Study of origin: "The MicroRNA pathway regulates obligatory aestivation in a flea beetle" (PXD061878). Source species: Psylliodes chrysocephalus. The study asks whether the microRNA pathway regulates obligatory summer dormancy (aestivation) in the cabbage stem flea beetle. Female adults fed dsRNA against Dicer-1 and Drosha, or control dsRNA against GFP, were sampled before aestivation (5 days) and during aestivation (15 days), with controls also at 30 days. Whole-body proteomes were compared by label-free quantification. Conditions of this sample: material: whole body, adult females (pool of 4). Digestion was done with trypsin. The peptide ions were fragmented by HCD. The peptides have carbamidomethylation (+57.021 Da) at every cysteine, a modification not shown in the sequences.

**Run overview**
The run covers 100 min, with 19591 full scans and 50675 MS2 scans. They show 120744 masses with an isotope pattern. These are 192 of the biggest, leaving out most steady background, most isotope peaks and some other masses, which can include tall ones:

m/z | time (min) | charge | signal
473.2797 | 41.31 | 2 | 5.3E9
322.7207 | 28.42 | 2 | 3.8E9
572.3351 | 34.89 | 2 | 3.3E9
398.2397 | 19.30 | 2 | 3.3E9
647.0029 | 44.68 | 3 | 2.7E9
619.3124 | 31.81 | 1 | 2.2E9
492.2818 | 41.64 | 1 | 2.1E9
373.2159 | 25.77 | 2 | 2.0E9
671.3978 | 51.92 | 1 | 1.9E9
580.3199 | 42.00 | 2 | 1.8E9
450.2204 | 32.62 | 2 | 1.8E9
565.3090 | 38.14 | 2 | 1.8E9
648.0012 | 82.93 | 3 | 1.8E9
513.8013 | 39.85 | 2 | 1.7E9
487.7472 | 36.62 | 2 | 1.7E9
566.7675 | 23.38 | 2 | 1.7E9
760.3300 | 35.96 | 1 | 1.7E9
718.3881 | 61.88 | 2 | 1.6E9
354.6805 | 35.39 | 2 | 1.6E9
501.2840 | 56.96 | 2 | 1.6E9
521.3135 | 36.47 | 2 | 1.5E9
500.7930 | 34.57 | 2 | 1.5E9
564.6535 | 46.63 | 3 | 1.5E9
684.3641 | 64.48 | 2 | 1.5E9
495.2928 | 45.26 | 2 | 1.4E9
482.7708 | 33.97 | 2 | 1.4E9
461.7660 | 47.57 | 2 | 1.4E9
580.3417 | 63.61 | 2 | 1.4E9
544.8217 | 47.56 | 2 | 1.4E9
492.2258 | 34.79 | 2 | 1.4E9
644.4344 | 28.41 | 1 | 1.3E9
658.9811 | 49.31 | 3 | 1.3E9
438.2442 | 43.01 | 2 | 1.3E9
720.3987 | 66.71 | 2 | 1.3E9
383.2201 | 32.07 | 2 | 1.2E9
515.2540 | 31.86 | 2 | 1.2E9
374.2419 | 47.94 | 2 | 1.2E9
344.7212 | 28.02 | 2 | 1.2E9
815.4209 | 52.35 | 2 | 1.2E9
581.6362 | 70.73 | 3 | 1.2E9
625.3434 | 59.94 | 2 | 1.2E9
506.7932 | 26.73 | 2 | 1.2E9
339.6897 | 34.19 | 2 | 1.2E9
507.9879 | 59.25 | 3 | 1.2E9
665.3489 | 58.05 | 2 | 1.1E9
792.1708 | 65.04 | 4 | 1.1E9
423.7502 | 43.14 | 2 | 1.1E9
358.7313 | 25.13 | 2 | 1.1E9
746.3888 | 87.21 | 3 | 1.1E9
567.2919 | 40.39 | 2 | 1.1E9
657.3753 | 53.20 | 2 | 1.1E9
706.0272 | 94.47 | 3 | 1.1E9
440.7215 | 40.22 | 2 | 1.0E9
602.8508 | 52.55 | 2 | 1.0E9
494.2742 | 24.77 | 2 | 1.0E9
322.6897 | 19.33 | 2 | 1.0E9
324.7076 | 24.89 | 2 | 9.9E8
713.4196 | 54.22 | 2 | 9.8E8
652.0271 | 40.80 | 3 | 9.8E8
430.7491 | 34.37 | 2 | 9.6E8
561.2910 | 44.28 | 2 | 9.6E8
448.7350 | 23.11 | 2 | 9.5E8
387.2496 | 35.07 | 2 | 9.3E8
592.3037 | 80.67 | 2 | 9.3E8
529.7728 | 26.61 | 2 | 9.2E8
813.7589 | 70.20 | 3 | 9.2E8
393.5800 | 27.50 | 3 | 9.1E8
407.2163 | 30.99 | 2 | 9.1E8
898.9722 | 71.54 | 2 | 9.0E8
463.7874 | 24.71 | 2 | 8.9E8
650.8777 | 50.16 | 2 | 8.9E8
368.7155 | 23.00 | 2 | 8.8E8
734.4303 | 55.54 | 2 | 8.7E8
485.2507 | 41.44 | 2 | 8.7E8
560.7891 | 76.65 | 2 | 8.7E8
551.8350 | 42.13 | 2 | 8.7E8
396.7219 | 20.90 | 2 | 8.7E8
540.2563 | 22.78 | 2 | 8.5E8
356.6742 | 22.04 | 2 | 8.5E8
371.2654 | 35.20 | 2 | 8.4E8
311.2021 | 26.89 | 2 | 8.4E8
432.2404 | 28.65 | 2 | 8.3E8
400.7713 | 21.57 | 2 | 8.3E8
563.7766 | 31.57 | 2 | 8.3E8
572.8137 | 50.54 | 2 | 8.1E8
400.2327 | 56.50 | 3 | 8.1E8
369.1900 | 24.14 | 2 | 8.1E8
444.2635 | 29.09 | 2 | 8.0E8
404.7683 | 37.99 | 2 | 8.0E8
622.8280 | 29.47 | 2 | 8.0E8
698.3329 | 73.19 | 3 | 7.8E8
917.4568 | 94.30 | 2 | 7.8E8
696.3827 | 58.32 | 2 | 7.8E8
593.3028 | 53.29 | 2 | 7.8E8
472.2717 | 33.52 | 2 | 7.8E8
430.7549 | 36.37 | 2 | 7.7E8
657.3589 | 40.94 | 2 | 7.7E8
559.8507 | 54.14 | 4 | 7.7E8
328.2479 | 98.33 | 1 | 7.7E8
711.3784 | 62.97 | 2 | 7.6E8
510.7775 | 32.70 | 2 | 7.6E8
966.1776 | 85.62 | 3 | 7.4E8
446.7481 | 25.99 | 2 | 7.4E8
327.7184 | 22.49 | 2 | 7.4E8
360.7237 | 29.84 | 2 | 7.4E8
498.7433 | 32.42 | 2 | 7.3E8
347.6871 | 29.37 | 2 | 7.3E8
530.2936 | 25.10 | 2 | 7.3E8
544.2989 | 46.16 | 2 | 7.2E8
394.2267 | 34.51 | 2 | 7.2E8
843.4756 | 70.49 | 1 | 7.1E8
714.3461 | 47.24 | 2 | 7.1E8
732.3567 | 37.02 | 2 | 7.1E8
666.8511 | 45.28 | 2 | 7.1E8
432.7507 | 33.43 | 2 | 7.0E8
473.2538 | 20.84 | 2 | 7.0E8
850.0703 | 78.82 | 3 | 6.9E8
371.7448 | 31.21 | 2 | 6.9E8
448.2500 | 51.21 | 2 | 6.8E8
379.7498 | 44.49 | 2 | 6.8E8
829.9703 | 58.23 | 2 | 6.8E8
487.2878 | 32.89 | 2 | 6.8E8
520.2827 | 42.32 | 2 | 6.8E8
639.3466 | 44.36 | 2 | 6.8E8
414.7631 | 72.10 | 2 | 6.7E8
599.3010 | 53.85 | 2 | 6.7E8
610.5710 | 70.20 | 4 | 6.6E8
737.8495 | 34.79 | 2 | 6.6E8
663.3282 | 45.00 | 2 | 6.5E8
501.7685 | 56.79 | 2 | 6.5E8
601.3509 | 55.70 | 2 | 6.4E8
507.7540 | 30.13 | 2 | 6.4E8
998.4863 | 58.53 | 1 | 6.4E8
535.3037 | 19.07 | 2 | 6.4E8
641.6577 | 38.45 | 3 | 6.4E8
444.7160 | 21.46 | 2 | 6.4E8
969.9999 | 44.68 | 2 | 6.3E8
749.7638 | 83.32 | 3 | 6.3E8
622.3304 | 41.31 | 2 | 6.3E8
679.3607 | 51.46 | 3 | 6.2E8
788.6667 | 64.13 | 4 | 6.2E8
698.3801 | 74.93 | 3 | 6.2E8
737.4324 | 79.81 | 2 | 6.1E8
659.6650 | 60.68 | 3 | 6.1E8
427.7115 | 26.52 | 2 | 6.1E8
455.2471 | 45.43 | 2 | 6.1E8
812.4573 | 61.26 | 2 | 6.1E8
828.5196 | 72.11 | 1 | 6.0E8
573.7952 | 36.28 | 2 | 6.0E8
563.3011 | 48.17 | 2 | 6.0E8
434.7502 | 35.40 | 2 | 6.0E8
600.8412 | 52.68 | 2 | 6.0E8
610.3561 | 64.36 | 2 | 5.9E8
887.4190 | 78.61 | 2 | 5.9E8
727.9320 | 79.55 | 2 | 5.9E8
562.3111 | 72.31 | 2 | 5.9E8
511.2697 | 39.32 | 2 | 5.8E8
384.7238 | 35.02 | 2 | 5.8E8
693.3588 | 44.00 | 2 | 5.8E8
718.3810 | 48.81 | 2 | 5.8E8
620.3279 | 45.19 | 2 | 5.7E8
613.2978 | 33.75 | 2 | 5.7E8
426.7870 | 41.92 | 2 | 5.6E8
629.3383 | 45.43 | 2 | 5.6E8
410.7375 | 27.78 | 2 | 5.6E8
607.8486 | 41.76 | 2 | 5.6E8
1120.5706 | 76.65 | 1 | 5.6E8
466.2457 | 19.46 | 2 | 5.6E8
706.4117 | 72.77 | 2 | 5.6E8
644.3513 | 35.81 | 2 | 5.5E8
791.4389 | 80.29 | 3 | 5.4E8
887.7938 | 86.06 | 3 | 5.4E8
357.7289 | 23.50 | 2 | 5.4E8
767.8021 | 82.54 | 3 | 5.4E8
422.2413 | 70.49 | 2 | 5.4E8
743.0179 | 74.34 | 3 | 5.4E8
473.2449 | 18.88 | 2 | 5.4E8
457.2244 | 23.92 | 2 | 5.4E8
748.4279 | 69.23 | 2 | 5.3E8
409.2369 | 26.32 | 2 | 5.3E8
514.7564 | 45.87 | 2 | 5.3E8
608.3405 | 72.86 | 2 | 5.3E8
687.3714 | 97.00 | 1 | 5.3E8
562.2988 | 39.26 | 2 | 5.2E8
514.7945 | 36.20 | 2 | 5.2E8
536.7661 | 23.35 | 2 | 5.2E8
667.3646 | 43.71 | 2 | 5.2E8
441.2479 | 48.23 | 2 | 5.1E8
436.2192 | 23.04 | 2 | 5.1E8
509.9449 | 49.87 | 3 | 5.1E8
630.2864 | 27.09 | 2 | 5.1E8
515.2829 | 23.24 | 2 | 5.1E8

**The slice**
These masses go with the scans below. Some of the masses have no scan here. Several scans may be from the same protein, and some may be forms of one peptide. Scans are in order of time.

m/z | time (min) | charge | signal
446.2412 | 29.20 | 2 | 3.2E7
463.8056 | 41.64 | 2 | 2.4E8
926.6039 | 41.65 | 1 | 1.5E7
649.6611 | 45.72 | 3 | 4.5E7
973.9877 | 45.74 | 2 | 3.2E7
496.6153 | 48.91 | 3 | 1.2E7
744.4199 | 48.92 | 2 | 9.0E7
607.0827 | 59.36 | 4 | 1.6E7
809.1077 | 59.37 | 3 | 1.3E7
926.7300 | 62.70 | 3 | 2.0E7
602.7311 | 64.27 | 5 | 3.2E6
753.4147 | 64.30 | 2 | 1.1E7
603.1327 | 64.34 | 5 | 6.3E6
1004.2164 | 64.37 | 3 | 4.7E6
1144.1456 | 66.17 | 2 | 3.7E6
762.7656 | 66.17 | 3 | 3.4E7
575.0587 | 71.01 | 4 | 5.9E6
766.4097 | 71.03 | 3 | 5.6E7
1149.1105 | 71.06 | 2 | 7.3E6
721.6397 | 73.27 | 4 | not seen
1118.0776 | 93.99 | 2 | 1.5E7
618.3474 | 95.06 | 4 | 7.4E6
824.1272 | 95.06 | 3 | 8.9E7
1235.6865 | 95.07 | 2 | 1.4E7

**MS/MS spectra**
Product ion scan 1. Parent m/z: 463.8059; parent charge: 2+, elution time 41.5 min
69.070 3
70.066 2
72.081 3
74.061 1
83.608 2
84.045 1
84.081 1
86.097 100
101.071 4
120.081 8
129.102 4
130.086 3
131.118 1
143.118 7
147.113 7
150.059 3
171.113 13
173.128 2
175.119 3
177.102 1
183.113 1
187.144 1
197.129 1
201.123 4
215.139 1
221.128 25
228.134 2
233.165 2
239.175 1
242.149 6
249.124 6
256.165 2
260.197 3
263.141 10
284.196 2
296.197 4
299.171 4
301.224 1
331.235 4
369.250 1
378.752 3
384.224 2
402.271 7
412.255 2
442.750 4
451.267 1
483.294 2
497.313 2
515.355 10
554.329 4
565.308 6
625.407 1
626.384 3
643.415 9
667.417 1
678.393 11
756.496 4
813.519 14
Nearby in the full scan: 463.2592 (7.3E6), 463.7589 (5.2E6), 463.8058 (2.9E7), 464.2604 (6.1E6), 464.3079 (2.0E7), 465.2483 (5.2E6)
Potential peptides:
#1 IGLQIAAIK (99%)
Fragment annotation:
* 84.045 = imm Q-17
* 84.081 = imm K-17
* 86.097 = imm L/I
* 101.071 = imm Q
* 129.102 = y1-18
* 130.086 = y1-17
* 143.118 = a2
* 147.113 = y1
* 171.113 = b2
* 242.149 = internal LQ
* 256.165 = internal IAA
* 260.197 = y2
* 284.196 = b3
* 299.171 = internal GLQ
* 331.235 = y3
* 369.250 = internal IAAI
* 378.752 = y7^2
* 384.224 = internal QIAA
* 402.271 = y4
* 412.255 = b4
* 515.355 = y5
* 626.384 = y6-17
* 643.415 = y6
* 667.417 = b7
* 756.496 = y7
* 813.519 = y8

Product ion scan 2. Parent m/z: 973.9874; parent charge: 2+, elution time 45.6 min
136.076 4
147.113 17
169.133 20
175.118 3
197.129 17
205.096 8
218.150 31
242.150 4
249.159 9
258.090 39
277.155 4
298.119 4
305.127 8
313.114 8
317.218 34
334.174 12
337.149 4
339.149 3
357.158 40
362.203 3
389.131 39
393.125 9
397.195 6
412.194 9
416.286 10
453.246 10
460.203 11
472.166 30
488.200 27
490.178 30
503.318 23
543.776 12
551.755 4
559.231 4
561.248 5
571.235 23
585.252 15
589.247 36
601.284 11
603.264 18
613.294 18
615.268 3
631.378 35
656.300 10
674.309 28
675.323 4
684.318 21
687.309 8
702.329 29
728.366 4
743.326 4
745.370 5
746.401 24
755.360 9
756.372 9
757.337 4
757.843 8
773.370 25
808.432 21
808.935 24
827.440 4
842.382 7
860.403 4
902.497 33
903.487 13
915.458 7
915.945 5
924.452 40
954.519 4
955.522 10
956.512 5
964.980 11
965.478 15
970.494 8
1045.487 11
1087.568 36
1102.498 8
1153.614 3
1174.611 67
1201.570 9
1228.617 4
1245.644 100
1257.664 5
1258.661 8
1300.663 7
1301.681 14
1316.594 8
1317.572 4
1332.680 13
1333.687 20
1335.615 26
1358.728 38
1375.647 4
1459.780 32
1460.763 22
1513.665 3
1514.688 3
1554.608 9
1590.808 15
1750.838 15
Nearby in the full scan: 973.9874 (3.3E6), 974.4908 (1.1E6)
Potential peptides:
#1 VPCMTIASNAGVDGASVVAK (99%)
Fragment annotation:
* 147.113 = y1
* 169.133 = a2
* 197.129 = b2
* 218.150 = y2
* 258.090 = internal PC
* 317.218 = y3
* 339.149 = b3-18
* 357.158 = b3
* 389.131 = internal PCM
* 393.125 = internal CMT
* 416.286 = y4
* 460.203 = a4
* 488.200 = b4
* 490.178 = internal PCMT
* 503.318 = y5
* 561.248 = a5
* 571.235 = b5-18
* 589.247 = b5
* 603.264 = internal PCMTI
* 631.378 = y7
* 684.318 = b6-18
* 702.329 = b6
* 745.370 = a7
* 746.401 = y8
* 755.360 = b7-18
* 773.370 = b7
* 842.382 = b8-18
* 860.403 = b8
* 902.497 = y10
* 915.458 = y19-18^2
* 915.945 = y19-17^2
* 924.452 = y19^2
* 955.522 = y11-18
* 956.512 = y11-17
* 964.980 = parent-18^2
* 965.478 = parent-17^2
* 1045.487 = b10
* 1087.568 = y12
* 1102.498 = b11
* 1174.611 = y13
* 1201.570 = b12
* 1228.617 = y14-17
* 1245.644 = y14
* 1316.594 = b13
* 1358.728 = y15
* 1459.780 = y16
* 1513.665 = b16-18
* 1590.808 = y17
* 1750.838 = y18

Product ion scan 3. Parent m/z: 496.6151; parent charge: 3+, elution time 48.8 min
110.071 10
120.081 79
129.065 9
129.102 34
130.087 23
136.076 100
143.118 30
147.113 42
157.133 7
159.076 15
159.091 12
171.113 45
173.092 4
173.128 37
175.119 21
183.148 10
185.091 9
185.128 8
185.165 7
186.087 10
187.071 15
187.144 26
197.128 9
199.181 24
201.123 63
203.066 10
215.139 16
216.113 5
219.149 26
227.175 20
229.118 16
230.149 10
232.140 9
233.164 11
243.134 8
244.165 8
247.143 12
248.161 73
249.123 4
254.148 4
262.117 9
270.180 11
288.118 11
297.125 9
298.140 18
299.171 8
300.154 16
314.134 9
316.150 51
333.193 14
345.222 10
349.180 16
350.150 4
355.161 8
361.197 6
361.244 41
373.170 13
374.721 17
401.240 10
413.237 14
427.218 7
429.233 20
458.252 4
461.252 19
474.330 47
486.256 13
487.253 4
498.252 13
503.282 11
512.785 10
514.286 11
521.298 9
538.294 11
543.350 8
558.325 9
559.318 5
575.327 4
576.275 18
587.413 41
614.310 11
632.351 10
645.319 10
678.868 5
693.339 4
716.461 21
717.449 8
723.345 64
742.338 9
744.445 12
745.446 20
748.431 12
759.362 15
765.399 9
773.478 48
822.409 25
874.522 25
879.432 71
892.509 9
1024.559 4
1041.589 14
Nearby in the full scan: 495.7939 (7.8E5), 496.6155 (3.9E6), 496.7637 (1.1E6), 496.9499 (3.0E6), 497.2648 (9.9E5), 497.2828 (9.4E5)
Potential peptides:
#1 LSDLGQTGEILITK (99%)
Fragment annotation:
* 129.102 = y1-18
* 130.087 = y1-17
* 147.113 = y1
* 173.128 = a2
* 201.123 = b2
* 230.149 = y2-18
* 248.161 = y2
* 288.118 = internal TGE
* 298.140 = b3-18
* 299.171 = internal LGQ
* 300.154 = internal GEI
* 316.150 = b3
* 361.244 = y3
* 373.170 = internal SDLG
* 401.240 = a4
* 413.237 = internal GEIL
* 429.233 = b4
* 474.330 = y4
* 486.256 = b5
* 521.298 = y10-18^2
* 587.413 = y5
* 614.310 = b6
* 678.868 = y13-18^2
* 716.461 = y6
* 773.478 = y7
* 874.522 = y8
* 1041.589 = y10-18

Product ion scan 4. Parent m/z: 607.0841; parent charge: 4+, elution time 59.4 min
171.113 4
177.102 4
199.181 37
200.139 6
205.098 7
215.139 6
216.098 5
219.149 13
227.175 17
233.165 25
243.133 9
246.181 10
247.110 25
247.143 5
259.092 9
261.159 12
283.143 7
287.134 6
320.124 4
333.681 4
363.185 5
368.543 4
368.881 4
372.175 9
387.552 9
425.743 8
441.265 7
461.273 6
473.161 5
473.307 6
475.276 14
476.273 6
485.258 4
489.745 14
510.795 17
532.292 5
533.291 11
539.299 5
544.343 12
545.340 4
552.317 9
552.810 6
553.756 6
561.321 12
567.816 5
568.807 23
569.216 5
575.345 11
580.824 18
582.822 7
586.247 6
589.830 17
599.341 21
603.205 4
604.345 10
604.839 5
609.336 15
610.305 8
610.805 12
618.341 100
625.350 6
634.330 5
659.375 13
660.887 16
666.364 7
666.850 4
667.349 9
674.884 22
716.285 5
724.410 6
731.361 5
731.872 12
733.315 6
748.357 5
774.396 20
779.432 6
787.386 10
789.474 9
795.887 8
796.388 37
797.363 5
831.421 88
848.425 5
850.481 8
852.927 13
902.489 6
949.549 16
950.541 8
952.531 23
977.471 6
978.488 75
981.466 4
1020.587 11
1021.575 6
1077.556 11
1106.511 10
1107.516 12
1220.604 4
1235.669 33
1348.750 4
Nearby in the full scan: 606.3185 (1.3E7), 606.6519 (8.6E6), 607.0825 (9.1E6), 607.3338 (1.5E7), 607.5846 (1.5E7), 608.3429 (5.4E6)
Potential peptides:
#1 KATLHDIAVATGGIVFGDDANIVK (99%)
Fragment annotation:
* 171.113 = internal AV
* 177.102 = internal FG-28
* 200.139 = b2
* 205.098 = internal FG
* 215.139 = internal TL
* 216.098 = internal TGG
* 219.149 = internal VF-28
* 246.181 = y2
* 247.143 = internal VF
* 287.134 = internal ATGG
* 320.124 = internal FGD
* 333.681 = b6^2
* 425.743 = b8^2
* 473.307 = y4
* 475.276 = b9^2
* 489.745 = y9^2
* 510.795 = b10^2
* 544.343 = y5
* 552.317 = b11-18^2
* 552.810 = b11-17^2
* 561.321 = b11^2
* 580.824 = b12-18^2
* 589.830 = b12^2
* 609.336 = b13-18^2
* 618.341 = b13^2
* 659.375 = y6
* 666.364 = b6
* 674.884 = b14^2
* 724.410 = b15^2
* 774.396 = y7
* 779.432 = b7
* 831.421 = y8
* 850.481 = b8
* 949.549 = b9
* 978.488 = y9
* 1020.587 = b10
* 1077.556 = y10
* 1235.669 = b13
* 1348.750 = b14

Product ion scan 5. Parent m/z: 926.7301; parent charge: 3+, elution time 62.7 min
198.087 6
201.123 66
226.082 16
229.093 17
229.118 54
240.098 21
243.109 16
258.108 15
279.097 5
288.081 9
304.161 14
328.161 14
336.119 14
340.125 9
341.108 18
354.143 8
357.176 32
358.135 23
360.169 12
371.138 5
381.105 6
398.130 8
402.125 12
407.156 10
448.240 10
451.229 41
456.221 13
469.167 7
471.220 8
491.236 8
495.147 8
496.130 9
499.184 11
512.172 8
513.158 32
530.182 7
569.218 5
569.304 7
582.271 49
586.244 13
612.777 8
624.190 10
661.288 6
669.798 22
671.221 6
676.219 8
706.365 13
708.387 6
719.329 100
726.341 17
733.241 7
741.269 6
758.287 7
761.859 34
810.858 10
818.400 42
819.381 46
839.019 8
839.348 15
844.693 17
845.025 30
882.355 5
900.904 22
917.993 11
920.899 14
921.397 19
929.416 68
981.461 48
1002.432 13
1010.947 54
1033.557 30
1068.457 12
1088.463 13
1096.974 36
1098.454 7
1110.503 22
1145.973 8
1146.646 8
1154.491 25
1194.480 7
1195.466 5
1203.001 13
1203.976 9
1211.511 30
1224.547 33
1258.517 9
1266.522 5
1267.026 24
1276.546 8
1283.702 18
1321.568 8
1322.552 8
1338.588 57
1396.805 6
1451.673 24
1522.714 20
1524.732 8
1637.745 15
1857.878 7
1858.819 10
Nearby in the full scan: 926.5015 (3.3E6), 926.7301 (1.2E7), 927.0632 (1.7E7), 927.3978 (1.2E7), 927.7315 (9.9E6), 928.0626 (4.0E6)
Potential peptides:
#1 VEQNDGDYGYDALNNEYVHMFER (99%)
Fragment annotation:
* 201.123 = a2
* 229.118 = b2
* 240.098 = internal EQ-18
* 243.109 = internal QN
* 258.108 = internal EQ
* 279.097 = internal DY
* 288.081 = internal DGD
* 304.161 = y2
* 336.119 = internal GDY
* 357.176 = b3
* 358.135 = internal QND
* 360.169 = y5^2
* 402.125 = internal NDGD
* 407.156 = internal NEY
* 451.229 = y3
* 471.220 = b4
* 491.236 = y7^2
* 499.184 = internal DYGY
* 569.218 = b5-17
* 582.271 = y4
* 586.244 = b5
* 612.777 = y9^2
* 661.288 = y10-17^2
* 669.798 = y10^2
* 719.329 = y5
* 726.341 = y11^2
* 741.269 = b7-17
* 761.859 = y12^2
* 810.858 = y13-17^2
* 818.400 = y6
* 819.381 = y13^2
* 900.904 = y14^2
* 920.899 = y15-17^2
* 921.397 = y15-17^2 isotope
* 929.416 = y15^2
* 981.461 = y7
* 1002.432 = y16-17^2
* 1010.947 = y16^2
* 1068.457 = y17^2
* 1088.463 = y18-17^2
* 1096.974 = y18^2
* 1110.503 = y8
* 1145.973 = y19-17^2
* 1154.491 = y19^2
* 1203.001 = y20-17^2
* 1211.511 = y20^2
* 1224.547 = y9
* 1266.522 = y21-18^2
* 1267.026 = y21-17^2
* 1321.568 = y10-17
* 1338.588 = y10
* 1451.673 = y11
* 1522.714 = y12
* 1637.745 = y13
Likely interfering peptide: NNVQIHLPLDFITAEK/2 at m/z 926.50, with b2 229.093, b3 328.161, y4 448.240, b4 456.221, b5 569.304, b6 706.365, y9 1033.557, y10 1146.646, y11 1283.702

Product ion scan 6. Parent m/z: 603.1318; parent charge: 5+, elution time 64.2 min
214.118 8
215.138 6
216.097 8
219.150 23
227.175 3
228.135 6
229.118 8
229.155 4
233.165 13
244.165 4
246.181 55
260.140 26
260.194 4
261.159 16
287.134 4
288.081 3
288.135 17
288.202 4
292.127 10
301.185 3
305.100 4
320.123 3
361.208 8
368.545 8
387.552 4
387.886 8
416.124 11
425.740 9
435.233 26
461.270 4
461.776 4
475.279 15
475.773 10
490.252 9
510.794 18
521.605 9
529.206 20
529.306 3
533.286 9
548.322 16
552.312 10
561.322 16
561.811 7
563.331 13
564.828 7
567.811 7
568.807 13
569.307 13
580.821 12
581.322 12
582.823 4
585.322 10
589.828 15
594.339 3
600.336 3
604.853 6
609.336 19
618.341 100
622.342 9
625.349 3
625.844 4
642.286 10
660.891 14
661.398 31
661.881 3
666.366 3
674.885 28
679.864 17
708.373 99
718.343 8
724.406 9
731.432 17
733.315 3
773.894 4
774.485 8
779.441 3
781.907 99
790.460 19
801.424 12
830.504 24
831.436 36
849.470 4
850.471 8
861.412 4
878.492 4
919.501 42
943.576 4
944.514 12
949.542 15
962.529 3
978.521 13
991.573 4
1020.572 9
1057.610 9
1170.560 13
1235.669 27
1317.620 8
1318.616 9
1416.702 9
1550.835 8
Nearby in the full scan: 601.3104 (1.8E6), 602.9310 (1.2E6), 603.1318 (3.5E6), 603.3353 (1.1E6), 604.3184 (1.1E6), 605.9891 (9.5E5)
Potential peptides:
#1 KATLHDIAVATGGIVFGDDANIVKLEDVK picked at isotope +2 (99%)
Fragment annotation:
* 215.138 = internal TL
* 216.097 = internal TGG
* 228.135 = internal NI
* 229.118 = internal DI
* 229.155 = y2-17
* 246.181 = y2
* 287.134 = internal ATGG
* 288.081 = internal GDD
* 301.185 = b3
* 320.123 = internal FGD
* 361.208 = y3
* 425.740 = b8^2
* 475.279 = b9^2
* 490.252 = y4
* 510.794 = b10^2
* 521.605 = y14^3
* 529.306 = y9^2
* 552.312 = b11-18^2
* 561.322 = b11^2
* 564.828 = y10^2
* 580.821 = b12-18^2
* 581.322 = b12-17^2
* 585.322 = y5-18
* 589.828 = b12^2
* 609.336 = b13-18^2
* 618.341 = b13^2
* 622.342 = y11^2
* 666.366 = b6
* 674.885 = b14^2
* 679.864 = y12^2
* 708.373 = y13^2
* 724.406 = b15^2
* 731.432 = y6
* 779.441 = b7
* 781.907 = y14^2
* 830.504 = y7
* 831.436 = y15^2
* 850.471 = b8
* 943.576 = y8
* 949.542 = b9
* 1020.572 = b10
* 1057.610 = y9
* 1235.669 = b13

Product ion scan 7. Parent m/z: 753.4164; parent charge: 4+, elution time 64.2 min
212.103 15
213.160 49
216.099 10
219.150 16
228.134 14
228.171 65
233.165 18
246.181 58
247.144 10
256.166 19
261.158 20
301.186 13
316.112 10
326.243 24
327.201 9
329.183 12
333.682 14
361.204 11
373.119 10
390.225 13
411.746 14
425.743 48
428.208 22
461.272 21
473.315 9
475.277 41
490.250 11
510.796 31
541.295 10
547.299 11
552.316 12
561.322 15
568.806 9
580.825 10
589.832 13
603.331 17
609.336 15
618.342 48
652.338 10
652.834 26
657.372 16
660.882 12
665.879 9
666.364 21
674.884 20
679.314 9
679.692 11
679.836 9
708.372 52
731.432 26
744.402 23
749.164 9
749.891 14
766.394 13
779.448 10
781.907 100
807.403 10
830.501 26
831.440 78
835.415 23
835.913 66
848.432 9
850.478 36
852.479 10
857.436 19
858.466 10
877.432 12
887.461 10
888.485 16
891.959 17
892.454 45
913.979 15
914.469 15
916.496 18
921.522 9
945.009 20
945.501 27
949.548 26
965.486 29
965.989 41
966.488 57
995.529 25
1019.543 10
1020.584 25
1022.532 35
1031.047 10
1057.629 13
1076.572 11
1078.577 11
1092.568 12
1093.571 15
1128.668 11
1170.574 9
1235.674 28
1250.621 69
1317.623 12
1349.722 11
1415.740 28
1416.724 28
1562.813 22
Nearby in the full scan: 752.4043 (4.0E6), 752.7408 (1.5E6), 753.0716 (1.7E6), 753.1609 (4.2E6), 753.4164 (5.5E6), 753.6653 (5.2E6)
Potential peptides:
#1 KATLHDIAVATGGIVFGDDANIVKLEDVK picked at isotope +1 (99%)
Fragment annotation:
* 213.160 = internal IV
* 216.099 = internal TGG
* 219.150 = internal VF-28
* 228.134 = internal NI
* 228.171 = y2-18
* 246.181 = y2
* 247.144 = internal VF
* 301.186 = b3
* 327.201 = internal NIV
* 329.183 = internal VATG
* 333.682 = b6^2
* 361.204 = y3
* 390.225 = b7^2
* 425.743 = b8^2
* 475.277 = b9^2
* 490.250 = y4
* 510.796 = b10^2
* 552.316 = b11-18^2
* 561.322 = b11^2
* 580.825 = b12-18^2
* 589.832 = b12^2
* 603.331 = y5
* 609.336 = b13-18^2
* 618.342 = b13^2
* 665.879 = b14-18^2
* 666.364 = b6
* 674.884 = b14^2
* 708.372 = y13^2
* 731.432 = y6
* 744.402 = y22^3
* 779.448 = b7
* 781.907 = y14^2
* 830.501 = y7
* 831.440 = y15^2
* 850.478 = b8
* 916.496 = y17^2
* 945.009 = y18^2
* 949.548 = b9
* 995.529 = y19^2
* 1020.584 = b10
* 1022.532 = y20-17^2
* 1031.047 = y20^2
* 1057.629 = y9
* 1128.668 = y10
* 1235.674 = b13
* 1415.740 = y13
* 1562.813 = y14

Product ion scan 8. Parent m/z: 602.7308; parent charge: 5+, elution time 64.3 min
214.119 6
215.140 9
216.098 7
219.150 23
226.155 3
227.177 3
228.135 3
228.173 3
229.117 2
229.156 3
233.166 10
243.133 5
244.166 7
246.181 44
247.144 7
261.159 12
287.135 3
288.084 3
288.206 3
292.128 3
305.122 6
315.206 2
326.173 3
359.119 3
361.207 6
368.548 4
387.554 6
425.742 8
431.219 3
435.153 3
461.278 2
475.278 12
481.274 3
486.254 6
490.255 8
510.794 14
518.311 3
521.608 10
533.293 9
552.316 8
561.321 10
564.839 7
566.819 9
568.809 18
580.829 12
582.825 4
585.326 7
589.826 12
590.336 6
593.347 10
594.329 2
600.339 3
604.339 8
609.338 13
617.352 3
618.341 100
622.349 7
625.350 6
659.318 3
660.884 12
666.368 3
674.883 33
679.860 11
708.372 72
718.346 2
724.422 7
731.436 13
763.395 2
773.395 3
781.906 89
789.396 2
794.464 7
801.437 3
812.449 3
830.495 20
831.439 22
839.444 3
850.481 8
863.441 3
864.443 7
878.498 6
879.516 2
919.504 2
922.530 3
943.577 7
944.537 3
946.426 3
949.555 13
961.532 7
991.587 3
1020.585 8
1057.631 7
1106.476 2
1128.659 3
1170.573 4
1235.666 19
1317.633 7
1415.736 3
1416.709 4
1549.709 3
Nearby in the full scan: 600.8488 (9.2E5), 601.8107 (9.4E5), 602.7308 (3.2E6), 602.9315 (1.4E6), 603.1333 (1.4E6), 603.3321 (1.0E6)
Relative to scan 4, this peptide measures about 584.31 Da heavier. The peaks in common include that scan's b10^2, b11^2, b12^2, b13, b13^2, b14^2, b15^2 and y2. Shifted by that mass, divided by the ion's charge: scan 4's y4 to 1057.631 (y9 here), y5 to 1128.659 (y10 here), y8 to 1415.736 (y13 here), y9^2 to 781.906 (y14^2 here).
Potential peptides:
#1 KATLHDIAVATGGIVFGDDANIVKLEDVK (99%)
Fragment annotation:
* 215.140 = internal TL
* 216.098 = internal TGG
* 219.150 = internal VF-28
* 228.135 = internal NI
* 228.173 = y2-18
* 229.117 = internal DI
* 229.156 = y2-17
* 243.133 = internal LE
* 246.181 = y2
* 247.144 = internal VF
* 287.135 = internal ATGG
* 288.084 = internal GDD
* 359.119 = internal GDDA
* 361.207 = y3
* 425.742 = b8^2
* 435.153 = internal FGDD
* 475.278 = b9^2
* 486.254 = internal KLED
* 490.255 = y4
* 510.794 = b10^2
* 521.608 = y14^3
* 552.316 = b11-18^2
* 561.321 = b11^2
* 564.839 = y10^2
* 580.829 = b12-18^2
* 585.326 = y5-18
* 589.826 = b12^2
* 609.338 = b13-18^2
* 618.341 = b13^2
* 622.349 = y11^2
* 666.368 = b6
* 674.883 = b14^2
* 679.860 = y12^2
* 708.372 = y13^2
* 724.422 = b15^2
* 731.436 = y6
* 773.395 = y14-17^2
* 781.906 = y14^2
* 830.495 = y7
* 831.439 = y15^2
* 850.481 = b8
* 943.577 = y8
* 949.555 = b9
* 1020.585 = b10
* 1057.631 = y9
* 1128.659 = y10
* 1235.666 = b13
* 1415.736 = y13

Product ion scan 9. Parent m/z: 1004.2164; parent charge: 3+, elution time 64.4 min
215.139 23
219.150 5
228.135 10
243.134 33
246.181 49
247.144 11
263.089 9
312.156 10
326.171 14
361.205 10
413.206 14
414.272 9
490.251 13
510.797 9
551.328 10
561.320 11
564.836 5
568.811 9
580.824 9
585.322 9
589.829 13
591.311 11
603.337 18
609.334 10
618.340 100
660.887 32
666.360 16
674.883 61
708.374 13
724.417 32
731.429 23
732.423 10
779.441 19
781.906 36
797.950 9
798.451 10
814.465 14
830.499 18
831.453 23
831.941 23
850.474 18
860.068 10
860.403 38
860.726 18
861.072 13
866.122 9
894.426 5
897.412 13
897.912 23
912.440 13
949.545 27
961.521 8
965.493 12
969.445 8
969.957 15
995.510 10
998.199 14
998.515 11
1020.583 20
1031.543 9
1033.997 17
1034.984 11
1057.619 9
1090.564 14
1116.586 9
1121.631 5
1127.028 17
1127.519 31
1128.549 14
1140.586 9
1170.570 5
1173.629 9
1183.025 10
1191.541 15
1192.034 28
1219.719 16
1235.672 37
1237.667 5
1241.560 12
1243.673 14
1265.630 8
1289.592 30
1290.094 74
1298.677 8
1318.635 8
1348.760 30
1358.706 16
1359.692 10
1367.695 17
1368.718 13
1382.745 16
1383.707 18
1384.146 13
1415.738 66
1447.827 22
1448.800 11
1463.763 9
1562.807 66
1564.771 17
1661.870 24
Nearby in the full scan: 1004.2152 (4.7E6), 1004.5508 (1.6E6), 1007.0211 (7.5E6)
Potential peptides:
#1 KATLHDIAVATGGIVFGDDANIVKLEDVK picked at isotope +1 (99%)
Fragment annotation:
* 215.139 = internal TL
* 219.150 = internal VF-28
* 228.135 = internal NI
* 243.134 = internal LE
* 246.181 = y2
* 247.144 = internal VF
* 361.205 = y3
* 414.272 = b4
* 490.251 = y4
* 510.797 = b10^2
* 551.328 = b5
* 561.320 = b11^2
* 564.836 = y10^2
* 580.824 = b12-18^2
* 585.322 = y5-18
* 589.829 = b12^2
* 603.337 = y5
* 609.334 = b13-18^2
* 618.340 = b13^2
* 666.360 = b6
* 674.883 = b14^2
* 708.374 = y13^2
* 724.417 = b15^2
* 731.429 = y6
* 779.441 = b7
* 781.906 = y14^2
* 797.950 = b16^2
* 798.451 = b16^2 isotope
* 830.499 = y7
* 850.474 = b8
* 949.545 = b9
* 998.199 = parent-17^3
* 1020.583 = b10
* 1057.619 = y9
* 1090.564 = b22^2
* 1121.631 = b11
* 1235.672 = b13
* 1298.677 = y25^2
* 1348.760 = b14
* 1358.706 = y12
* 1382.745 = b27^2
* 1415.738 = y13
* 1447.827 = b15
* 1562.807 = y14
* 1661.870 = y15

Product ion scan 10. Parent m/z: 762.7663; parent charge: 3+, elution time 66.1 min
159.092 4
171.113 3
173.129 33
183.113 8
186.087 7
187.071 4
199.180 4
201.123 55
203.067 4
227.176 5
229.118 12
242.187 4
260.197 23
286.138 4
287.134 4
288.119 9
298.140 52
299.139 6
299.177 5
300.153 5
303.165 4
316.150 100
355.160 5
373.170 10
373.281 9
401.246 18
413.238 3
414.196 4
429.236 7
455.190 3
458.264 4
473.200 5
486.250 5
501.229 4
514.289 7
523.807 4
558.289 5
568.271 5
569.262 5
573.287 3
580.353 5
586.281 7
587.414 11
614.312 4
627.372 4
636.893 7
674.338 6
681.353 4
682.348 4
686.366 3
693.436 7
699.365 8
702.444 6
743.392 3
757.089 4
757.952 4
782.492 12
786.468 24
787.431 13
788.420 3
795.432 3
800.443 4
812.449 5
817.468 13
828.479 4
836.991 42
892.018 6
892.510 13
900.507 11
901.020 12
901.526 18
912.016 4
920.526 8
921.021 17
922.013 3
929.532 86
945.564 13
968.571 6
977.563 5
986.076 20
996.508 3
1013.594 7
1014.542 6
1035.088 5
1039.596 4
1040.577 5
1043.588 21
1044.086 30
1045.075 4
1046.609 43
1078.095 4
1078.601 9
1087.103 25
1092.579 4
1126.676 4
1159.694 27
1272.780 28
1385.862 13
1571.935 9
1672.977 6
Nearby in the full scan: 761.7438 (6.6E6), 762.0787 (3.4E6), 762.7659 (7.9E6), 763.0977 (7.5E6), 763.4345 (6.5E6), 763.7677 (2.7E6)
Against scan 3, the neutral mass is about 798.45 Da heavier. Shared peaks include scan 3's b2, b3, b4 and b6. Shifted by that mass: that scan's y1 to 945.564 (y8 here), y2 to 1046.609 (y9 here), y3 to 1159.694 (y10 here), y4 to 1272.780 (y11 here), y5 to 1385.862 (y12 here).
Potential peptides:
#1 LSDLGQTGEILITKDDTLLLK (99%)
Fragment annotation:
* 171.113 = internal LG
* 173.129 = a2
* 183.113 = b2-18
* 186.087 = internal GQ
* 187.071 = internal GE
* 199.180 = internal IL-28
* 201.123 = b2
* 203.067 = internal SD
* 227.176 = internal IL
* 229.118 = internal DL
* 242.187 = y2-18
* 260.197 = y2
* 286.138 = internal DLG
* 287.134 = internal GQT
* 288.119 = internal TGE
* 298.140 = b3-18
* 300.153 = internal GEI
* 316.150 = b3
* 373.170 = internal SDLG
* 373.281 = y3
* 413.238 = internal GEIL
* 414.196 = internal DLGQ
* 429.236 = b4
* 458.264 = internal ITKD
* 523.807 = y9^2
* 580.353 = y10^2
* 587.414 = y5
* 614.312 = b6
* 636.893 = y11^2
* 693.436 = y12^2
* 702.444 = y6
* 757.089 = parent-17^3
* 757.952 = y13^2
* 786.468 = y14^2
* 800.443 = y7-17
* 817.468 = y7
* 828.479 = y15-17^2
* 836.991 = y15^2
* 892.018 = y16-18^2
* 892.510 = y16-17^2
* 901.020 = y16^2
* 901.526 = y16^2 isotope
* 920.526 = y17-18^2
* 921.021 = y17-17^2
* 929.532 = y17^2
* 945.564 = y8
* 977.563 = y18-17^2
* 986.076 = y18^2
* 996.508 = b10-18
* 1043.588 = y19^2
* 1044.086 = y19^2 isotope
* 1046.609 = y9
* 1078.095 = y20-18^2
* 1078.601 = y20-18^2 isotope
* 1087.103 = y20^2
* 1159.694 = y10
* 1272.780 = y11
* 1385.862 = y12
* 1571.935 = y14
* 1672.977 = y15

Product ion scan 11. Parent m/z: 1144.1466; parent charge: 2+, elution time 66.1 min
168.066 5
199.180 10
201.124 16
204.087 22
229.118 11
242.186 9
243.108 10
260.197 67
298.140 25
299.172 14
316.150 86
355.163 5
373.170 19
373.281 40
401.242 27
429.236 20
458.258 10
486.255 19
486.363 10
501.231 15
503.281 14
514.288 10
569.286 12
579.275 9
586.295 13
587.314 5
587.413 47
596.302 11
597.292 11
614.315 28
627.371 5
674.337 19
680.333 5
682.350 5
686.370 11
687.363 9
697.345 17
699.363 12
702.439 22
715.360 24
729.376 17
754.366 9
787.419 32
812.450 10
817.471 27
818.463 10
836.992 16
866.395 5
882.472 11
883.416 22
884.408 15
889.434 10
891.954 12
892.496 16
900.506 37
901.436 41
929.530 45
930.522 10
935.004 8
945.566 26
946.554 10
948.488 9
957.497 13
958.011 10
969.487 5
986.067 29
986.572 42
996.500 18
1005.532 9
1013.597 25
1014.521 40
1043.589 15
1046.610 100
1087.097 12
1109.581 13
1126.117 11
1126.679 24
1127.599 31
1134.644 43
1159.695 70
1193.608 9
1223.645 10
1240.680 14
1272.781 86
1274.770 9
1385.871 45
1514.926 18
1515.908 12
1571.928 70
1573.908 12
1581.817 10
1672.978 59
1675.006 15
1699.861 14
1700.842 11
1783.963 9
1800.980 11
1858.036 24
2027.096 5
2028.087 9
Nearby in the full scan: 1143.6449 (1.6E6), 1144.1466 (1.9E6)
Potential peptides:
#1 LSDLGQTGEILITKDDTLLLK picked at isotope +1 (99%)
Fragment annotation:
* 201.124 = b2
* 229.118 = internal DL
* 242.186 = y2-18
* 260.197 = y2
* 298.140 = b3-18
* 299.172 = internal LGQ
* 316.150 = b3
* 373.170 = internal SDLG
* 373.281 = y3
* 401.242 = a4
* 429.236 = b4
* 458.258 = a5
* 486.255 = b5
* 486.363 = y4
* 587.413 = y5
* 596.302 = b6-18
* 597.292 = b6-17
* 614.315 = b6
* 697.345 = b7-18
* 702.439 = y6
* 715.360 = b7
* 754.366 = b8-18
* 817.471 = y7
* 836.992 = y15^2
* 883.416 = b9-18
* 884.408 = b9-17
* 891.954 = b17-18^2
* 892.496 = y16-17^2
* 901.436 = b9
* 929.530 = y17^2
* 945.566 = y8
* 957.497 = b18^2
* 986.067 = y18^2
* 986.572 = y18^2 isotope
* 996.500 = b10-18
* 1005.532 = b19-17^2
* 1014.521 = b10
* 1043.589 = y19^2
* 1046.610 = y9
* 1087.097 = y20^2
* 1109.581 = b11-18
* 1127.599 = b11
* 1134.644 = parent-18^2
* 1159.695 = y10
* 1223.645 = b12-17
* 1240.680 = b12
* 1272.781 = y11
* 1385.871 = y12
* 1571.928 = y14
* 1672.978 = y15
* 1699.861 = b16
* 1858.036 = y17
* 2027.096 = b19
* 2028.087 = b19 isotope

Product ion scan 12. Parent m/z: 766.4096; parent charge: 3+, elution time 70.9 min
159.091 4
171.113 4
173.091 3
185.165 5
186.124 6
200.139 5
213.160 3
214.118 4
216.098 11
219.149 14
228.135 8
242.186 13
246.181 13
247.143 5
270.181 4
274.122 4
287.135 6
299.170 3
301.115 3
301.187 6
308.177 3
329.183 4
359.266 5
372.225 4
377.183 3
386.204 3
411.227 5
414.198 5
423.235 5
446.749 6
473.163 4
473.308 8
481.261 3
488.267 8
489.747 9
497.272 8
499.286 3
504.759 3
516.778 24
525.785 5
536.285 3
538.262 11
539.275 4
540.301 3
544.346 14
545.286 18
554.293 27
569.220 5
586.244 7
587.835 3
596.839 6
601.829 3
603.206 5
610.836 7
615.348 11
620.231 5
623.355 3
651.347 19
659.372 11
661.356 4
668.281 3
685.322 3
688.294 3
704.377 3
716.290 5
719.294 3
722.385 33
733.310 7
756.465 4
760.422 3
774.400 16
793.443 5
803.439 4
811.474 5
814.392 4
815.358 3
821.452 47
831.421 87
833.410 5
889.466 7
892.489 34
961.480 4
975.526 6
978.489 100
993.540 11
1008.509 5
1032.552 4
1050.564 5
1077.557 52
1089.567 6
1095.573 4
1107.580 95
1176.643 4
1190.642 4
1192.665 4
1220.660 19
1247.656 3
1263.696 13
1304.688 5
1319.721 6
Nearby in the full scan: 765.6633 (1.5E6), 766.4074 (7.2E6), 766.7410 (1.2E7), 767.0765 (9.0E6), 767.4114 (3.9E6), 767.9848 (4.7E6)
Compared with scan 4, the neutral mass is about 128.10 Da lighter. Shared peaks include that scan's y4, y5, y6, y7, y8, y9, y9^2 and y10. Moved by the same mass, divided by the ion's charge: that scan's b6 to 538.262 (b5 here), b7 to 651.347 (b6 here), b8 to 722.385 (b7 here), b9 to 821.452 (b8 here), b9^2 to 411.227 (b8^2 here).
Potential peptides:
#1 ATLHDIAVATGGIVFGDDANIVK (99%)
Fragment annotation:
* 171.113 = internal AV
* 173.091 = b2
* 185.165 = internal IV-28
* 200.139 = internal NI-28
* 213.160 = internal IV
* 216.098 = internal TGG
* 219.149 = internal VF-28
* 228.135 = internal NI
* 246.181 = y2
* 247.143 = internal VF
* 270.181 = internal GIV
* 287.135 = internal ATGG
* 299.170 = internal ANI
* 301.115 = internal DAN
* 329.183 = internal VATG
* 359.266 = y3
* 411.227 = b8^2
* 414.198 = internal DANI
* 423.235 = b4
* 446.749 = b9^2
* 473.308 = y4
* 488.267 = b10-18^2
* 489.747 = y9^2
* 497.272 = b10^2
* 516.778 = b11-18^2
* 525.785 = b11^2
* 538.262 = b5
* 544.346 = y5
* 545.286 = b12-18^2
* 554.293 = b12^2
* 601.829 = b13-18^2
* 610.836 = b13^2
* 623.355 = a6
* 651.347 = b6
* 659.372 = y6
* 704.377 = b7-18
* 722.385 = b7
* 774.400 = y7
* 803.439 = b8-18
* 814.392 = y8-17
* 821.452 = b8
* 831.421 = y8
* 892.489 = b9
* 975.526 = b10-18
* 978.489 = y9
* 993.540 = b10
* 1032.552 = b11-18
* 1050.564 = b11
* 1077.557 = y10
* 1089.567 = b12-18
* 1107.580 = b12
* 1190.642 = y11
* 1192.665 = a13
* 1220.660 = b13
* 1247.656 = y12
* 1304.688 = y13
* 1319.721 = b14

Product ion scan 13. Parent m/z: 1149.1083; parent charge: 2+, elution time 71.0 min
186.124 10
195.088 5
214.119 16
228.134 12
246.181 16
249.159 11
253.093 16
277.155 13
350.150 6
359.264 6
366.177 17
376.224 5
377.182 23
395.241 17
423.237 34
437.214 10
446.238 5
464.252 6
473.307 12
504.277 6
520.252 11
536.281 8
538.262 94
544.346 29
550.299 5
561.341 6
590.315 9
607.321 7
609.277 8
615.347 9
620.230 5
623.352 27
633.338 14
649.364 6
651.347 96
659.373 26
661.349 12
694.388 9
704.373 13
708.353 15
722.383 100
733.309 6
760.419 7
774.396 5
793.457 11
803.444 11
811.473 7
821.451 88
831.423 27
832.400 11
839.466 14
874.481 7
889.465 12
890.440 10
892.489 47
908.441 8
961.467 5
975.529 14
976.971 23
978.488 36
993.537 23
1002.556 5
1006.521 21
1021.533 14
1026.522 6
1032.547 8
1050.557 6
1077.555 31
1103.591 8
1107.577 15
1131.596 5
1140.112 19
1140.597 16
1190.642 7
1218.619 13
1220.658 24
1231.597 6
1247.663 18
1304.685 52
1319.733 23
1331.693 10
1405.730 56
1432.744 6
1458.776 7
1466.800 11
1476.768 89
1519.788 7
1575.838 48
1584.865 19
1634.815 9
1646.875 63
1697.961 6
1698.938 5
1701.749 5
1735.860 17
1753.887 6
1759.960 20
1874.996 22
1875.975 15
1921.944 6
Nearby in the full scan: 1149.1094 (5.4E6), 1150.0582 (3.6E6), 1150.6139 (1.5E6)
Same neutral mass as scan 12, at another charge and at about the same time. Recurring here: scan 12's y6, y7, y8, y9, y10, y11, y12 and y13.
Potential peptides:
#1 ATLHDIAVATGGIVFGDDANIVK (99%)
Fragment annotation:
* 228.134 = internal NI
* 246.181 = y2
* 253.093 = internal HD
* 359.264 = y3
* 366.177 = internal LHD
* 395.241 = a4
* 423.237 = b4
* 437.214 = internal HDIA
* 473.307 = y4
* 520.252 = b5-18
* 538.262 = b5
* 544.346 = y5
* 623.352 = a6
* 633.338 = b6-18
* 651.347 = b6
* 659.373 = y6
* 694.388 = a7
* 704.373 = b7-18
* 722.383 = b7
* 774.396 = y7
* 793.457 = a8
* 803.444 = b8-18
* 821.451 = b8
* 831.423 = y8
* 874.481 = b9-18
* 892.489 = b9
* 961.467 = y9-17
* 975.529 = b10-18
* 978.488 = y9
* 993.537 = b10
* 1006.521 = y20^2
* 1026.522 = b21^2
* 1032.547 = b11-18
* 1050.557 = b11
* 1077.555 = y10
* 1107.577 = b12
* 1140.112 = parent-18^2
* 1140.597 = parent-17^2
* 1190.642 = y11
* 1220.658 = b13
* 1247.663 = y12
* 1304.685 = y13
* 1319.733 = b14
* 1405.730 = y14
* 1466.800 = b15
* 1476.768 = y15
* 1575.838 = y16
* 1646.875 = y17
* 1735.860 = b18-18
* 1753.887 = b18
* 1759.960 = y18
* 1874.996 = y19
* 1921.944 = b20-17

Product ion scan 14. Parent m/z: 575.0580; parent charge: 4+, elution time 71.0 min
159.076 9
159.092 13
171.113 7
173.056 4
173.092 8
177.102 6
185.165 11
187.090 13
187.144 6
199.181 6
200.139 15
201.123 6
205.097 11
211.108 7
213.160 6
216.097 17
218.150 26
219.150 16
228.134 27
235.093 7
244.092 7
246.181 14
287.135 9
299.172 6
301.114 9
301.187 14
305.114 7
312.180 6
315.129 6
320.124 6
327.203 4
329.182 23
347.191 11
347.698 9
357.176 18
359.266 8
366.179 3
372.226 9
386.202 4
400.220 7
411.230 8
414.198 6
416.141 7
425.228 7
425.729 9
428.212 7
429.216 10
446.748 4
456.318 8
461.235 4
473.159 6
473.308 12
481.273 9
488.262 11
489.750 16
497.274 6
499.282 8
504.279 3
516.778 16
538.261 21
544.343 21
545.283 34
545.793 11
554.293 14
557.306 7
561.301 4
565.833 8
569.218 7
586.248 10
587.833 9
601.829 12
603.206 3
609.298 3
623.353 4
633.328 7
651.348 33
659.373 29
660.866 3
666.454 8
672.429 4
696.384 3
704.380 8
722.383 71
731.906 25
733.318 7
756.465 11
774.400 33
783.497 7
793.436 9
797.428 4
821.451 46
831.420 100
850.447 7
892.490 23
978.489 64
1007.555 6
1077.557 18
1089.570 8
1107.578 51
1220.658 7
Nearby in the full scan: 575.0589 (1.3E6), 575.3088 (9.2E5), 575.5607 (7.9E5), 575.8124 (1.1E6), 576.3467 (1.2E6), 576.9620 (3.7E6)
The same neutral mass as scan 13, at another charge and at about the same time. The peaks in common include scan 13's y3, y4, y5, y6, y7, y8, y9 and y10.
Potential peptides:
#1 ATLHDIAVATGGIVFGDDANIVK (99%)
Fragment annotation:
* 159.076 = internal TG
* 171.113 = internal AV
* 173.056 = internal GD
* 173.092 = b2
* 177.102 = internal FG-28
* 185.165 = internal IV-28
* 200.139 = internal NI-28
* 205.097 = internal FG
* 213.160 = internal IV
* 216.097 = internal TGG
* 228.134 = internal NI
* 246.181 = y2
* 287.135 = internal ATGG
* 299.172 = internal ANI
* 301.114 = internal DAN
* 320.124 = internal FGD
* 327.203 = internal NIV
* 329.182 = internal VATG
* 359.266 = y3
* 366.179 = internal LHD
* 411.230 = b8^2
* 414.198 = internal DANI
* 416.141 = internal DDAN
* 446.748 = b9^2
* 473.308 = y4
* 488.262 = b10-18^2
* 489.750 = y9^2
* 497.274 = b10^2
* 516.778 = b11-18^2
* 538.261 = b5
* 544.343 = y5
* 545.283 = b12-18^2
* 554.293 = b12^2
* 601.829 = b13-18^2
* 623.353 = a6
* 651.348 = b6
* 659.373 = y6
* 722.383 = b7
* 774.400 = y7
* 821.451 = b8
* 831.420 = y8
* 892.490 = b9
* 978.489 = y9
* 1077.557 = y10
* 1089.570 = b12-18
* 1107.578 = b12
* 1220.658 = b13

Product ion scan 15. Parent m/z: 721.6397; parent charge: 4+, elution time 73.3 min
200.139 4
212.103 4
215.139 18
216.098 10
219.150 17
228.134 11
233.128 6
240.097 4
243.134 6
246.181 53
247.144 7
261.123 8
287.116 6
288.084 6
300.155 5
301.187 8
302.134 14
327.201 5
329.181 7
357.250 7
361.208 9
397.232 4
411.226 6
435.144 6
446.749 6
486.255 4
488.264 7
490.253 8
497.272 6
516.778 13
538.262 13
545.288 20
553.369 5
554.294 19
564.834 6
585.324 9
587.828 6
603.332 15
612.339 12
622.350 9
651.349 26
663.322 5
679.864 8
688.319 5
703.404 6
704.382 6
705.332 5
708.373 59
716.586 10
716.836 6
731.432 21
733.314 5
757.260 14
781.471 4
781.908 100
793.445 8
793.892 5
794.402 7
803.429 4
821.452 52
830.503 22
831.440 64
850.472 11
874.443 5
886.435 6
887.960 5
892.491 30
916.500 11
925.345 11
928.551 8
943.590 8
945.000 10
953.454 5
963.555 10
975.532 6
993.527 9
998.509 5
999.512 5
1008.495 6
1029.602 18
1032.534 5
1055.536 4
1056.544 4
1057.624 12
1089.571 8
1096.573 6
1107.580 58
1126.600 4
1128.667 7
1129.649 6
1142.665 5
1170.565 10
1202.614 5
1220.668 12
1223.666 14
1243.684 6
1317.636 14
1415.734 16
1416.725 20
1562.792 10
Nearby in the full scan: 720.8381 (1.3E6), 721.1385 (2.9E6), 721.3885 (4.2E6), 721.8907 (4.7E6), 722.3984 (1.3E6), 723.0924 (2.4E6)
Potential peptides:
#1 ATLHDIAVATGGIVFGDDANIVKLEDVK picked at isotope +2 (99%)
Fragment annotation:
* 200.139 = internal NI-28
* 215.139 = internal TL
* 216.098 = internal TGG
* 219.150 = internal VF-28
* 228.134 = internal NI
* 243.134 = internal LE
* 246.181 = y2
* 247.144 = internal VF
* 288.084 = internal GDD
* 300.155 = internal DIA
* 327.201 = internal NIV
* 329.181 = internal VATG
* 361.208 = y3
* 411.226 = b8^2
* 446.749 = b9^2
* 486.255 = internal KLED
* 488.264 = b10-18^2
* 490.253 = y4
* 497.272 = b10^2
* 516.778 = b11-18^2
* 538.262 = b5
* 545.288 = b12-18^2
* 554.294 = b12^2
* 564.834 = y10^2
* 585.324 = y5-18
* 603.332 = y5
* 622.350 = y11^2
* 651.349 = b6
* 679.864 = y12^2
* 704.382 = b7-18
* 708.373 = y13^2
* 731.432 = y6
* 781.908 = y14^2
* 803.429 = b8-18
* 821.452 = b8
* 830.503 = y7
* 831.440 = y15^2
* 892.491 = b9
* 916.500 = y17^2
* 943.590 = y8
* 945.000 = y18^2
* 975.532 = b10-18
* 993.527 = b10
* 1032.534 = b11-18
* 1057.624 = y9
* 1089.571 = b12-18
* 1107.580 = b12
* 1128.667 = y10
* 1220.668 = b13
* 1243.684 = y11
* 1415.734 = y13
* 1416.725 = y13 isotope
* 1562.792 = y14

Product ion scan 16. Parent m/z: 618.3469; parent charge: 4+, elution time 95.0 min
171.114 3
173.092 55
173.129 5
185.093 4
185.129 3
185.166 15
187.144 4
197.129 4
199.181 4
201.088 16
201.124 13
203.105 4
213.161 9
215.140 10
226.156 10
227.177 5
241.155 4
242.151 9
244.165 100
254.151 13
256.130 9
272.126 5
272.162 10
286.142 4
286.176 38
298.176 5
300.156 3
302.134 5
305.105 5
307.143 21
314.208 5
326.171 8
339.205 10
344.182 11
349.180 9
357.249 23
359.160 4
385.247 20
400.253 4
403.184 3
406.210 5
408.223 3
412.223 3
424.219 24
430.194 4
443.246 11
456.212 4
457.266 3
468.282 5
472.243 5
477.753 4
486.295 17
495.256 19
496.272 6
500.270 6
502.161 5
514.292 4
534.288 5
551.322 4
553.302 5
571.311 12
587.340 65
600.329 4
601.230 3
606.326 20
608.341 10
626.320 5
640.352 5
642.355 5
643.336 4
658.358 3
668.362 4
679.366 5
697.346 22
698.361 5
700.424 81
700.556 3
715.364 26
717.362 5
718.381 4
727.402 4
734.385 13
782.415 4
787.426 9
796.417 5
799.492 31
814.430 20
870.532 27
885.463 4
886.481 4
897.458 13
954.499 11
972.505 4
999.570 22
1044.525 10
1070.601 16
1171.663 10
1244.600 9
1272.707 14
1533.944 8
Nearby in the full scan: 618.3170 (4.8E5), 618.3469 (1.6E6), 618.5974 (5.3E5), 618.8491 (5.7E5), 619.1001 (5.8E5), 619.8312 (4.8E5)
Potential peptides:
#1 TALVDASGVASLLTTAEAVITEIPK (99%)
Fragment annotation:
* 171.114 = internal VA
* 173.092 = b2
* 173.129 = internal SL-28
* 185.093 = internal TT-18
* 185.129 = internal AL
* 185.166 = internal LV-28
* 187.144 = internal LT-28
* 197.129 = internal LT-18
* 199.181 = internal LL-28
* 201.088 = internal AE
* 201.124 = internal SL
* 203.105 = internal TT
* 213.161 = internal LV
* 215.140 = internal LT
* 226.156 = y2-18
* 227.177 = internal LL
* 244.165 = y2
* 254.151 = internal ASL-18
* 272.126 = internal AEA
* 272.162 = internal ASL
* 286.142 = internal VDA
* 286.176 = b3
* 300.156 = internal EAV
* 302.134 = internal TAE
* 314.208 = internal SLL
* 326.171 = internal ITE-18
* 344.182 = internal ITE
* 357.249 = y3
* 385.247 = b4
* 400.253 = y7^2
* 403.184 = internal TTAE
* 457.266 = internal ITEI
* 468.282 = y4-18
* 486.295 = y4
* 500.270 = b5
* 553.302 = b6-18
* 571.311 = b6
* 587.340 = y5
* 697.346 = b8-18
* 700.424 = y6
* 715.364 = b8
* 796.417 = b9-18
* 799.492 = y7
* 814.430 = b9
* 870.532 = y8
* 885.463 = b10
* 954.499 = b11-18
* 972.505 = b11
* 999.570 = y9
* 1070.601 = y10
* 1171.663 = y11
* 1272.707 = y12

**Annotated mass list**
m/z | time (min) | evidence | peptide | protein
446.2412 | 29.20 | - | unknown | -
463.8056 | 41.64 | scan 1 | IGLQIAAIK | Heat shock protein 60 (A0A9P0CME0)
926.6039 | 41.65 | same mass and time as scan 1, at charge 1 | IGLQIAAIK | Heat shock protein 60 (A0A9P0CME0)
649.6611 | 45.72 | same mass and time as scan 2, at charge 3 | VPCMTIASNAGVDGASVVAK | Heat shock protein 60 (A0A9P0CME0)
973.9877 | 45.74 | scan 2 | VPCMTIASNAGVDGASVVAK | Heat shock protein 60 (A0A9P0CME0)
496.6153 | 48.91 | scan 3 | LSDLGQTGEILITK | Heat shock protein 60 (A0A9P0CME0)
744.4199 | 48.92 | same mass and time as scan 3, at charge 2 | LSDLGQTGEILITK | Heat shock protein 60 (A0A9P0CME0)
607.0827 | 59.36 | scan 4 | KATLHDIAVATGGIVFGDDANIVK | Heat shock protein 60 (A0A9P0CME0)
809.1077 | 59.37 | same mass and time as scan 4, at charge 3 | KATLHDIAVATGGIVFGDDANIVK | Heat shock protein 60 (A0A9P0CME0)
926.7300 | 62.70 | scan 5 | VEQNDGDYGYDALNNEYVHMFER | Heat shock protein 60 (A0A9P0CME0)
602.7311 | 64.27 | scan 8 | KATLHDIAVATGGIVFGDDANIVKLEDVK | Heat shock protein 60 (A0A9P0CME0)
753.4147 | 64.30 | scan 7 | KATLHDIAVATGGIVFGDDANIVKLEDVK picked at isotope +1 | Heat shock protein 60 (A0A9P0CME0)
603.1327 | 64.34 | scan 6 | KATLHDIAVATGGIVFGDDANIVKLEDVK picked at isotope +2 | Heat shock protein 60 (A0A9P0CME0)
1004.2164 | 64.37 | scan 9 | KATLHDIAVATGGIVFGDDANIVKLEDVK picked at isotope +1 | Heat shock protein 60 (A0A9P0CME0)
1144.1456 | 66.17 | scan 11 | LSDLGQTGEILITKDDTLLLK picked at isotope +1 | Heat shock protein 60 (A0A9P0CME0)
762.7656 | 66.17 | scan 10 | LSDLGQTGEILITKDDTLLLK | Heat shock protein 60 (A0A9P0CME0)
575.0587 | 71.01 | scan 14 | ATLHDIAVATGGIVFGDDANIVK | Heat shock protein 60 (A0A9P0CME0)
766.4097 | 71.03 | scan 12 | ATLHDIAVATGGIVFGDDANIVK | Heat shock protein 60 (A0A9P0CME0)
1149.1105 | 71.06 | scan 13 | ATLHDIAVATGGIVFGDDANIVK | Heat shock protein 60 (A0A9P0CME0)
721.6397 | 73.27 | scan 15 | ATLHDIAVATGGIVFGDDANIVKLEDVK picked at isotope +2 | Heat shock protein 60 (A0A9P0CME0)
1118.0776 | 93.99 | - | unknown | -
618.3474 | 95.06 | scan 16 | TALVDASGVASLLTTAEAVITEIPK | Heat shock protein 60 (A0A9P0CME0)
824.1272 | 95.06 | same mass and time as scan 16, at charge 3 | TALVDASGVASLLTTAEAVITEIPK | Heat shock protein 60 (A0A9P0CME0)
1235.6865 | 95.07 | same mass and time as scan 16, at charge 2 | TALVDASGVASLLTTAEAVITEIPK | Heat shock protein 60 (A0A9P0CME0)

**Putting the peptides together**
- Scans 1, 2, 3, 4, 5, 6, 7, 8, 9, 10, 11, 12, 13, 14, 15 and 16: 10 peptides of Heat shock protein 60 (PSYICH_LOCUS5793, A0A9P0CME0). These scans cover residues 293-301, 310-359, 474-516 and 527-551 of its 573 residues.